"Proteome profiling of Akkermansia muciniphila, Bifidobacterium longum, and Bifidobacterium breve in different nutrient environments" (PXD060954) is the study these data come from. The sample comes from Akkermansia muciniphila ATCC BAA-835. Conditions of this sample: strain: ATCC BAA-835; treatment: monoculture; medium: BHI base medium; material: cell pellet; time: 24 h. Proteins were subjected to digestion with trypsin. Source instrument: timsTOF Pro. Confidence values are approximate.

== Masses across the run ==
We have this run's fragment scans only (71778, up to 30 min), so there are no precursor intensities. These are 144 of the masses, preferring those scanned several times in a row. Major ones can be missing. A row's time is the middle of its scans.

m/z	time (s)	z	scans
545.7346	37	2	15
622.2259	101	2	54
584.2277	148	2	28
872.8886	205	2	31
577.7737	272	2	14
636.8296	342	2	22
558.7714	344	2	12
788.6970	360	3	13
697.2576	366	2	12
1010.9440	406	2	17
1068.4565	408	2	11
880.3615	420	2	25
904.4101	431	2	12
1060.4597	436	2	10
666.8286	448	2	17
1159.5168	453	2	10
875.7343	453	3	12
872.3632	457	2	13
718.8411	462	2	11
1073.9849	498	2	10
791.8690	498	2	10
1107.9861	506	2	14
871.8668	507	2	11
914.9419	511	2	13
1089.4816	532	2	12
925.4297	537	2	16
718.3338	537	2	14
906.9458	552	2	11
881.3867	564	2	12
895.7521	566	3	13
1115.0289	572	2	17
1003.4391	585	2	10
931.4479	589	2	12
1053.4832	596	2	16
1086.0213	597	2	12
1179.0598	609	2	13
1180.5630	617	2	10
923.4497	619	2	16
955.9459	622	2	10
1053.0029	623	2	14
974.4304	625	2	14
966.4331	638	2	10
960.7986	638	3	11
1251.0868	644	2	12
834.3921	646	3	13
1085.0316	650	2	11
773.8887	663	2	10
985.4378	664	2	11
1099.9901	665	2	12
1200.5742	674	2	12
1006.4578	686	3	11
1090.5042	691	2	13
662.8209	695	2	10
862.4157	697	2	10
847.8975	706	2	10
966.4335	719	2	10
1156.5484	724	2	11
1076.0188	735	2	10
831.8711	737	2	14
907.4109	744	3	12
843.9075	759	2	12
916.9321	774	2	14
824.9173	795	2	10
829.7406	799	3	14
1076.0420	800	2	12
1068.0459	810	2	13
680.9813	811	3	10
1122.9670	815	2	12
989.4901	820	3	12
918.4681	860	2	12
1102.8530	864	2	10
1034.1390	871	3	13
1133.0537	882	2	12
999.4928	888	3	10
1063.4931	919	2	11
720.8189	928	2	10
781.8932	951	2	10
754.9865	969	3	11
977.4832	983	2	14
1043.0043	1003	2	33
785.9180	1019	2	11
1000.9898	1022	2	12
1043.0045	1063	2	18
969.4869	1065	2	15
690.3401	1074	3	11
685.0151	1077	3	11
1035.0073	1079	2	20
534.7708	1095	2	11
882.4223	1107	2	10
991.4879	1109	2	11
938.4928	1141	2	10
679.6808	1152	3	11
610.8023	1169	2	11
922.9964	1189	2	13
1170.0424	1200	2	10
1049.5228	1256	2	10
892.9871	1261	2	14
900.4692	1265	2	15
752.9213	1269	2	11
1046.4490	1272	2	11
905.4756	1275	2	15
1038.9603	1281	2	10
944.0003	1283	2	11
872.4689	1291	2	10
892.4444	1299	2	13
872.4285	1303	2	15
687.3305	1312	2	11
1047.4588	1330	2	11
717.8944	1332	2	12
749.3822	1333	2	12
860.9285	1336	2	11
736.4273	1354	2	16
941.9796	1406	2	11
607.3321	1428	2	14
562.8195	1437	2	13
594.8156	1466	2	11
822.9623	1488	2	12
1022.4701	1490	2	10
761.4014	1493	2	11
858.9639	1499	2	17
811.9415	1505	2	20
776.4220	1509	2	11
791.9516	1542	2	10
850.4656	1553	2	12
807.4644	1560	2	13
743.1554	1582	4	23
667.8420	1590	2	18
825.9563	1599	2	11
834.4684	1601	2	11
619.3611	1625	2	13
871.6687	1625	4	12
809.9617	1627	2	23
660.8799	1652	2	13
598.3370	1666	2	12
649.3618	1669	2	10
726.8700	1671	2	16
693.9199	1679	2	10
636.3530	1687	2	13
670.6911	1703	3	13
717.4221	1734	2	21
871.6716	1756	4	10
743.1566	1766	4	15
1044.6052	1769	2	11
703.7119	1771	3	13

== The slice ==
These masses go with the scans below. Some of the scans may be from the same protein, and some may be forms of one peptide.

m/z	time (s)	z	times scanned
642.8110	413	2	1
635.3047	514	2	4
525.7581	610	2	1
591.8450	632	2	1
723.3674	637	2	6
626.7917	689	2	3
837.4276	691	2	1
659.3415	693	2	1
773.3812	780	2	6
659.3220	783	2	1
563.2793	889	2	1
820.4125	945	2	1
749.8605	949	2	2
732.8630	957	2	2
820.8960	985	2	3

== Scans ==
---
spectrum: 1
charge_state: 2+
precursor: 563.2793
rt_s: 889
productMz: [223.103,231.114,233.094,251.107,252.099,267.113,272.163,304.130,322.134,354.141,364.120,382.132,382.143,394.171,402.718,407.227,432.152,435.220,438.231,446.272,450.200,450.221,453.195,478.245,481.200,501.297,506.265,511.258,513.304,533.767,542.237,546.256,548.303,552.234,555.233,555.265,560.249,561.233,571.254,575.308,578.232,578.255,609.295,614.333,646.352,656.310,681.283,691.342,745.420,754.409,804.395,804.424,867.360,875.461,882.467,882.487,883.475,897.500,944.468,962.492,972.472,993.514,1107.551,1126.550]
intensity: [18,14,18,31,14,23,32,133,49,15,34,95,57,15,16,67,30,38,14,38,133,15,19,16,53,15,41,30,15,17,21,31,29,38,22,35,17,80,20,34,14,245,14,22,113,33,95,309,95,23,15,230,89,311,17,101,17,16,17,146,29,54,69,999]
Assignment: YSALIQGMDK
Certainty: 0.90
Peak identities: 223.103 a2, 233.094 b2-H2O, 251.107 b2, 304.130 b3-H2O, 322.134 b3, 402.718 y7++, 407.227 a4, 432.152 int(QGMD), 435.220 b4, 438.231 y8++, 450.200 y4, 548.303 b5, 560.249 y5-H2O, 561.233 y5-NH3, 578.255 y5, 691.342 y6, 804.424 y7, 875.461 y8, 944.468 y9-H2O, 962.492 y9

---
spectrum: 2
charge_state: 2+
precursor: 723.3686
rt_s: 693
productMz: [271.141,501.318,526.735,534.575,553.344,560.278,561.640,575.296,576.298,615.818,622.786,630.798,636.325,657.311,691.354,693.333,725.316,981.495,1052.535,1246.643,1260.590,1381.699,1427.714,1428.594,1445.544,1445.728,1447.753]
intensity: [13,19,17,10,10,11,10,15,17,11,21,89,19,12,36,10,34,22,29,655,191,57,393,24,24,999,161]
Assignment: QAPPASEYTPTRK
Certainty: 0.85
Peak identities: 501.318 y4, 575.296 y10++, 981.495 y8, 1052.535 y9, 1246.643 y11, 1445.728 precursor

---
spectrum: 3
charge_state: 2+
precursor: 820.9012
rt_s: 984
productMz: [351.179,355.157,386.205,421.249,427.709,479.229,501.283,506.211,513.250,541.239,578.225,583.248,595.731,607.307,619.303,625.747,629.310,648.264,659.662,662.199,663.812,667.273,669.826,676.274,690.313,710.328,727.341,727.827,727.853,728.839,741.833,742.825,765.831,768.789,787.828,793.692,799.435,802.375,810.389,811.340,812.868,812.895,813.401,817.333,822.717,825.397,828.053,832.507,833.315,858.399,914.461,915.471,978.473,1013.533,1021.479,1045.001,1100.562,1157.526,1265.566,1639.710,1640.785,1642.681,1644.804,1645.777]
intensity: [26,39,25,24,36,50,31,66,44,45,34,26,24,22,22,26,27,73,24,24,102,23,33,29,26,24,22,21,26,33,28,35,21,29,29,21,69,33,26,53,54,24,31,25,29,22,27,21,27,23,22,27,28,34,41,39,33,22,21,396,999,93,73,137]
Assignment: APADWSVN(deam)GIQPAGTR
Certainty: 0.65
Peak identities: 355.157 b4, 386.205 y4-H2O, 501.283 y5, 541.239 b5, 727.341 b7, 727.853 y14-H2O++, 799.435 y8, 914.461 y9, 1013.533 y10, 1100.562 y11, 1640.785 precursor

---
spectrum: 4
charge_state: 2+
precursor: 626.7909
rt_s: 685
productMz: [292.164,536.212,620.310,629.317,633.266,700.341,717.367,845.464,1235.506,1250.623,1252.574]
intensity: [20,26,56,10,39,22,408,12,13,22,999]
Assignment: C(pyrocam)TYKPPYQGR
Certainty: 0.40
Peak identities: 536.212 b4, 620.310 y5, 633.266 b5, 700.341 y6-NH3, 717.367 y6, 845.464 y7, 1252.574 precursor

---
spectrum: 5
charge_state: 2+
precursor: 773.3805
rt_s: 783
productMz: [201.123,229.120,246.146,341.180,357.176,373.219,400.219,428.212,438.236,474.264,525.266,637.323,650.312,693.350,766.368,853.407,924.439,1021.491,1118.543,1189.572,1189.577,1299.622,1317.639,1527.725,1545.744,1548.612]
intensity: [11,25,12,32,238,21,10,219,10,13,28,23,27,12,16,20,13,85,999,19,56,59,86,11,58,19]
Assignment: DIQAPPASEYTPTR
Certainty: 0.99
Peak identities: 201.123 a2, 229.120 b2, 357.176 b3, 373.219 y3, 400.219 a4, 428.212 b4, 474.264 y4, 525.266 b5, 637.323 y5, 650.312 y12-H2O++, 693.350 b7, 766.368 y6, 853.407 y7, 924.439 y8, 1021.491 y9, 1118.543 y10, 1189.577 y11, 1299.622 y12-H2O, 1317.639 y12, 1545.744 precursor

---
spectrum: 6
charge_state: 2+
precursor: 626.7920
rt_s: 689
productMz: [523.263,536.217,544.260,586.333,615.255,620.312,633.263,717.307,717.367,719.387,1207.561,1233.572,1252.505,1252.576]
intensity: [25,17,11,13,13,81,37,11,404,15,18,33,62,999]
Assignment: C(pyrocam)TYKPPYQGR
Certainty: 0.35
Peak identities: 523.263 y4, 536.217 b4, 615.255 b5-H2O, 620.312 y5, 633.263 b5, 717.367 y6, 1252.576 precursor

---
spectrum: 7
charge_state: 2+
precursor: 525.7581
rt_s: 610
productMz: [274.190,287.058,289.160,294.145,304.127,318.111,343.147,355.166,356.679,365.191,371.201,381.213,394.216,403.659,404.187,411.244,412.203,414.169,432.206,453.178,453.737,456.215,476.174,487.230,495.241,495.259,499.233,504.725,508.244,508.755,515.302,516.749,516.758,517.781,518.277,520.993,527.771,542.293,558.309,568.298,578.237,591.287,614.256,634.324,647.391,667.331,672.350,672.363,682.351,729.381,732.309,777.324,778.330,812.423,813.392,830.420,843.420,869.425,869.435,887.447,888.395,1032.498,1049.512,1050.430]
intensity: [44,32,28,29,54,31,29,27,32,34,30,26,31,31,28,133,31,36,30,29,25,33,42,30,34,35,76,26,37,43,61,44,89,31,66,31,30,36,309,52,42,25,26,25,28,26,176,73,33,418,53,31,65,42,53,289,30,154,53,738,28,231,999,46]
Assignment: YGTGNFHVR
Certainty: 0.99
Peak identities: 274.190 y2, 294.145 a3, 304.127 b3-H2O, 356.679 y6-NH3++, 365.191 y6++, 394.216 y3-NH3, 411.244 y3, 476.174 b5-NH3, 516.758 precursor-H2O++, 558.309 y4, 672.363 y5, 729.381 y6, 777.324 b7, 812.423 y7-H2O, 813.392 y7-NH3, 830.420 y7, 869.435 y8-H2O, 887.447 y8

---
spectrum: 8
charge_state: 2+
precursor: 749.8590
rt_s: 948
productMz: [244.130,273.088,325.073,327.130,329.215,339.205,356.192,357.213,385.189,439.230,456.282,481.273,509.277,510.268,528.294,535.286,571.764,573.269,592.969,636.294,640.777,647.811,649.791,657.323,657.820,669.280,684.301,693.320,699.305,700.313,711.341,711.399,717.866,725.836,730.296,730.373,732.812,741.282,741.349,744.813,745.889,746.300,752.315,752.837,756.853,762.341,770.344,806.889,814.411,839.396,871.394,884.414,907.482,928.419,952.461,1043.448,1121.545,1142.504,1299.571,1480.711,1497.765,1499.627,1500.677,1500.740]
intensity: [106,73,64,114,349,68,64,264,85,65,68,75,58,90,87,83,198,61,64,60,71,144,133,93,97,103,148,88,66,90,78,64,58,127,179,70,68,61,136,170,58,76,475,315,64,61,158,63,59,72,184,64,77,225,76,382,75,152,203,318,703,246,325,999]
Assignment: SVGIVDGTATM(ox)FER
Certainty: 0.99
Peak identities: 244.130 b3, 339.205 b4-H2O, 357.213 b4, 456.282 b5, 571.764 y10++, 647.811 y12-H2O++, 699.305 y5, 717.866 precursor-CH4SO++, 741.349 precursor-NH3++, 770.344 y6, 871.394 y7, 928.419 y8, 1043.448 y9, 1142.504 y10

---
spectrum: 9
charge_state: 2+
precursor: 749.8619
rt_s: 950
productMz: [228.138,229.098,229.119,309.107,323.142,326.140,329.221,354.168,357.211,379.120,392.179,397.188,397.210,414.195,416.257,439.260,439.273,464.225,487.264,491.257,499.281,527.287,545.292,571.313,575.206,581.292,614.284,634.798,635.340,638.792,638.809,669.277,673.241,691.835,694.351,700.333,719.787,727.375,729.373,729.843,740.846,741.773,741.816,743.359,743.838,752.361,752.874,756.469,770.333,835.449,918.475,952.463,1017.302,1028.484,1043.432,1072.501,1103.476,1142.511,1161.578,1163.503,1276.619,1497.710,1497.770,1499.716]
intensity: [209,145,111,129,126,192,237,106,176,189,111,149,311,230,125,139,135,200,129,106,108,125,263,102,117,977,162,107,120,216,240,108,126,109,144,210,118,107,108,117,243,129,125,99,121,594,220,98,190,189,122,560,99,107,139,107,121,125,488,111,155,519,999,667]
Same precursor as scan 8 and at about the same time. The peaks in common include that scan's b4, y6, y9 and y10.
Assignment: SVGIVDGTATM(ox)FER
Certainty: 0.70
Peak identities: 357.211 b4, 571.313 b6, 729.373 b8, 740.846 precursor-H2O++, 770.333 y6, 1043.432 y9, 1142.511 y10

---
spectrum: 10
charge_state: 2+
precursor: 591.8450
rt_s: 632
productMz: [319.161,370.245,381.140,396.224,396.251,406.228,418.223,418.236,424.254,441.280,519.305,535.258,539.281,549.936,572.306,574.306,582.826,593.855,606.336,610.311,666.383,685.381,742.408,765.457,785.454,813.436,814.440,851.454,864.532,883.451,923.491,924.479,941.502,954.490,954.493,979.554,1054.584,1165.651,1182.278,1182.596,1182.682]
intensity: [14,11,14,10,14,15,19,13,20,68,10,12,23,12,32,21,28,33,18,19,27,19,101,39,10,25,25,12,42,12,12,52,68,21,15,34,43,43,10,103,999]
Assignment: KIQAPQVVDGK
Certainty: 0.99
Peak identities: 319.161 y3, 370.245 b3, 396.224 int(APQV), 418.236 y4, 424.254 b4-NH3, 441.280 b4, 539.281 int(PQVVD), 666.383 b6, 742.408 y7, 765.457 b7, 813.436 y8, 814.440 y8 13C, 864.532 b8, 923.491 y9-H2O, 924.479 y9-NH3, 941.502 y9, 979.554 b9, 1054.584 y10, 1182.682 precursor

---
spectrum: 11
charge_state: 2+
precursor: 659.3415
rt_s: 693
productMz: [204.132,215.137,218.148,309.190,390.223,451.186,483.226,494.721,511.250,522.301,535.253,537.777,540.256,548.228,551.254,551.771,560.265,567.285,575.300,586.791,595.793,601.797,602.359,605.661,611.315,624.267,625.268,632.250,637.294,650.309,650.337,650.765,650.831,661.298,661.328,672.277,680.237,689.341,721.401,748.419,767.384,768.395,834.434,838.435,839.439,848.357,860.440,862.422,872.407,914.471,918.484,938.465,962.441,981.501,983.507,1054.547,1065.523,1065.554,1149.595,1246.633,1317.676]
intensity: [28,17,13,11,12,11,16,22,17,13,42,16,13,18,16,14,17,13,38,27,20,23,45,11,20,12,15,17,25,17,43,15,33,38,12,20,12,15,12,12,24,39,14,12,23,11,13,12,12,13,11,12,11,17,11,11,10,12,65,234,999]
Relative to scan 2, the neutral mass is about 128.05 Da lighter. Recurring here: that scan's y8, y10++ and y11.
Assignment: APPASEYTPTRK
Certainty: 0.65
Peak identities: 451.186 int(ASEY), 535.253 b6-H2O, 575.300 y10++, 602.359 y5, 650.337 precursor-H2O++, 650.831 precursor-NH3++, 981.501 y8, 1149.595 y10, 1246.633 y11, 1317.676 precursor

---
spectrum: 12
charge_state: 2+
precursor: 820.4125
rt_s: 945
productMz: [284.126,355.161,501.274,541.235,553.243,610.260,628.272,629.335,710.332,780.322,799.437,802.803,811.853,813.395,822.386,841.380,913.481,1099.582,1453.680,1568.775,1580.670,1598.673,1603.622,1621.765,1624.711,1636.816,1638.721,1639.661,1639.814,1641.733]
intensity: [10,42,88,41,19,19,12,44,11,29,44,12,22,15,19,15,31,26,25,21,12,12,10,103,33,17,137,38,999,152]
Assignment: APADWSVNGIQPAGTR
Certainty: 0.99
Peak identities: 355.161 b4, 501.274 y5, 541.235 b5, 610.260 b6-H2O, 628.272 b6, 629.335 y6, 799.437 y8, 841.380 b8, 913.481 y9, 1099.582 y11, 1568.775 y15, 1639.814 precursor

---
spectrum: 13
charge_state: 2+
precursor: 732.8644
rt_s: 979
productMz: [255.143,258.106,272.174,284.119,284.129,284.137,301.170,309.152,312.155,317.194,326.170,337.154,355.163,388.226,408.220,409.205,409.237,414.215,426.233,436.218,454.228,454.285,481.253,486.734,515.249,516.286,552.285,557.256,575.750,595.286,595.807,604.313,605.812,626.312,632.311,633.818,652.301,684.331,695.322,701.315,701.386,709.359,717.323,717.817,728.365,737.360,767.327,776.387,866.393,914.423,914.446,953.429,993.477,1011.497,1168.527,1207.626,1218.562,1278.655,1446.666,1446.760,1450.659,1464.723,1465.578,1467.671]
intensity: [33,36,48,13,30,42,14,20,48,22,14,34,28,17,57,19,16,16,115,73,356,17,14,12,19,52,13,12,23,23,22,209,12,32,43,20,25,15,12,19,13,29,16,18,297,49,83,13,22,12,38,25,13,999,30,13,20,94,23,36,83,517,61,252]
Assignment: EGAPVPWPDQAAAR
Certainty: 0.99
Peak identities: 258.106 b3, 284.137 int(PW), 317.194 y3, 337.154 b4-H2O, 355.163 b4, 388.226 y4, 426.233 a5, 436.218 b5-H2O, 454.228 b5, 516.286 y5, 604.313 y11++, 728.365 y7, 737.360 b7, 914.446 y8, 993.477 y9-H2O, 1011.497 y9, 1207.626 y11, 1278.655 y12, 1464.723 precursor

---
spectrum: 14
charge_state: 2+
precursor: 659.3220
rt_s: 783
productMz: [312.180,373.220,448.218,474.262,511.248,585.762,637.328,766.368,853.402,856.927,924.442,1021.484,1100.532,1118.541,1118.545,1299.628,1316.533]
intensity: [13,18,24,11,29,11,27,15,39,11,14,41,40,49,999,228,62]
Relative to scan 2, the neutral mass is about 128.09 Da lighter. Moved by the same mass, divided by the ion's charge: scan 2's y4 to 373.220 (y3 here), y8 to 853.402 (y7 here), y9 to 924.442 (y8 here), y10++ to 511.248 (y9++ here), y11 to 1118.545 (y10 here).
Assignment: QAPPASEYTPTR
Certainty: 0.99
Peak identities: 373.220 y3, 448.218 b5-NH3, 474.262 y4, 511.248 y9++, 637.328 y5, 766.368 y6, 853.402 y7, 924.442 y8, 1021.484 y9, 1100.532 y10-H2O, 1118.545 y10

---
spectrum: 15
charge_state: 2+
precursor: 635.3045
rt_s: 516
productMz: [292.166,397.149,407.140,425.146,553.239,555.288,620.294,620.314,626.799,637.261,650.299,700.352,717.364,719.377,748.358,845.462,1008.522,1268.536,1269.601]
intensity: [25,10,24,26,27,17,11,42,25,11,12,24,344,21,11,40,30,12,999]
Assignment: C(cam)TYKPPYQGR
Certainty: 0.99
Peak identities: 397.149 a3, 407.140 b3-H2O, 425.146 b3, 553.239 b4, 555.288 y9++, 620.314 y5, 626.799 precursor-NH3++, 650.299 b5, 700.352 y6-NH3, 717.364 y6, 845.462 y7, 1008.522 y8, 1269.601 precursor

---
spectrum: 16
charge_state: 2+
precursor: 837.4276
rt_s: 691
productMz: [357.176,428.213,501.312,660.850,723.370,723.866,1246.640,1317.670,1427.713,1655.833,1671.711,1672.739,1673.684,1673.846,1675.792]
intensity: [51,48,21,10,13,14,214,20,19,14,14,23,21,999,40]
Relative to scan 5, the neutral mass is about 128.09 Da heavier. The peaks in common include that scan's b3 and b4. Shifted by that mass: scan 5's y3 to 501.312 (y4 here), y10 to 1246.640 (y11 here), y11 to 1317.670 (y12 here).
Assignment: DIQAPPASEYTPTRK
Certainty: 0.90
Peak identities: 357.176 b3, 428.213 b4, 501.312 y4, 723.370 y13++, 723.866 y13++ 13C, 1246.640 y11, 1317.670 y12, 1427.713 y13-H2O, 1673.846 precursor

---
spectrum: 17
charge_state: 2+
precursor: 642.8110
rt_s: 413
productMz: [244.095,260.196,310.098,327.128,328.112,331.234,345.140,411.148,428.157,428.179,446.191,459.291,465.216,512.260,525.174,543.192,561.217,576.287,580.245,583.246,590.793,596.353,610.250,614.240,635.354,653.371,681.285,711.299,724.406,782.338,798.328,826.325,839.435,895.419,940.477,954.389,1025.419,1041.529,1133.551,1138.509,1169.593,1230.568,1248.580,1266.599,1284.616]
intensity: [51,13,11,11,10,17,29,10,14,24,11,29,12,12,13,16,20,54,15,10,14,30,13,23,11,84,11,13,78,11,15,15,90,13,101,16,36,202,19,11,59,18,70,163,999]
Assignment: DQTTDAGHQALK
Certainty: 0.99
Peak identities: 244.095 b2, 260.196 y2, 327.128 b3-H2O, 328.112 b3-NH3, 331.234 y3, 345.140 b3, 428.179 b4-H2O, 446.191 b4, 459.291 y4, 512.260 y10-H2O++, 561.217 b5, 576.287 y11-H2O++, 596.353 y5, 614.240 b6-H2O, 653.371 y6, 724.406 y7, 826.325 b8, 839.435 y8, 940.477 y9, 954.389 b9, 1025.419 b10, 1041.529 y10, 1138.509 b11, 1169.593 y11, 1284.616 precursor

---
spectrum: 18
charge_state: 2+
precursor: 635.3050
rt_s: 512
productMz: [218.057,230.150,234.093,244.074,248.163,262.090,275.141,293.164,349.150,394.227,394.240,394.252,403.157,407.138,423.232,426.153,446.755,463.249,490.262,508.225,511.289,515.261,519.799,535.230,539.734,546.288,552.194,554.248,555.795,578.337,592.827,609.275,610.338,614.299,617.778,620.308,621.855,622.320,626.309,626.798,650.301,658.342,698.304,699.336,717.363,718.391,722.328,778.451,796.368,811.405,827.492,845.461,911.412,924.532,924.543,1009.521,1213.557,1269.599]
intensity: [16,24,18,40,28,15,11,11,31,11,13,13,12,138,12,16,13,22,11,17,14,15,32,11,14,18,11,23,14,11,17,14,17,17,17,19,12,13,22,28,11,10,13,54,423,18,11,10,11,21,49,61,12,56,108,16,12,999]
The same precursor as scan 15 and at about the same time. The peaks in common include that scan's b5, y5, y6 and y7.
Assignment: C(cam)TYKPPYQGR
Certainty: 0.90
Peak identities: 234.093 a2, 244.074 b2-H2O, 262.090 b2, 349.150 int(YQG), 407.138 b3-H2O, 423.232 y7++, 490.262 int(TYKP), 535.230 b4-H2O, 539.734 b9-NH3++, 546.288 y9-H2O++, 620.308 y5, 626.309 precursor-H2O++, 626.798 precursor-NH3++, 650.301 b5, 717.363 y6, 845.461 y7, 1269.599 precursor

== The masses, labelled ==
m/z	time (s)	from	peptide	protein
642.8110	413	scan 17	DQTTDAGHQALK	Sulfatase (B2UML7)
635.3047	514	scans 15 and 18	C(cam)TYKPPYQGR	Exosortase system-associated protein, TIGR04073 family (B2UQ93)
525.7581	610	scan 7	YGTGNFHVR	Sulfatase (B2UML7)
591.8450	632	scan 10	KIQAPQVVDGK	Sulfatase (B2UML7)
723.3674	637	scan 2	QAPPASEYTPTRK	Exosortase system-associated protein, TIGR04073 family (B2UQ93)
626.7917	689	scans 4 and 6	C(pyrocam)TYKPPYQGR (only a guess)	Exosortase system-associated protein, TIGR04073 family (B2UQ93), if the peptide is right
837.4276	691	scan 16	DIQAPPASEYTPTRK	Exosortase system-associated protein, TIGR04073 family (B2UQ93)
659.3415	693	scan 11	APPASEYTPTRK (uncertain)	Exosortase system-associated protein, TIGR04073 family (B2UQ93), if the peptide is right
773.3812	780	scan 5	DIQAPPASEYTPTR	Exosortase system-associated protein, TIGR04073 family (B2UQ93)
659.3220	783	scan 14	QAPPASEYTPTR	Exosortase system-associated protein, TIGR04073 family (B2UQ93)
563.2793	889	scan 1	YSALIQGMDK	Sulfatase (B2UML7)
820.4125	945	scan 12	APADWSVNGIQPAGTR	Sulfatase (B2UML7)
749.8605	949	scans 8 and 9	SVGIVDGTATM(ox)FER	Exosortase system-associated protein, TIGR04073 family (B2UQ93)
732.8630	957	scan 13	EGAPVPWPDQAAAR	Sulfatase (B2UML7)
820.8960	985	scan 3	APADWSVN(deam)GIQPAGTR (uncertain)	Sulfatase (B2UML7), if the peptide is right

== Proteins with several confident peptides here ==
- Scans 1, 7, 10, 12, 13 and 17: 6 peptides of Sulfatase (Amuc_1755, B2UML7). These scans cover residues 123-150, 233-241, 323-332, 427-437 and 548-561 of its 562 residues. Scan 3 may belong here too.
- Scans 2, 5, 8, 14, 15, 16 and 18: 6 peptides of Exosortase system-associated protein, TIGR04073 family (Amuc_0794, B2UQ93). These scans cover residues 21-35, 68-81 and 99-108 of its 144 residues. Scans 4, 6, 9 and 11 may belong here too.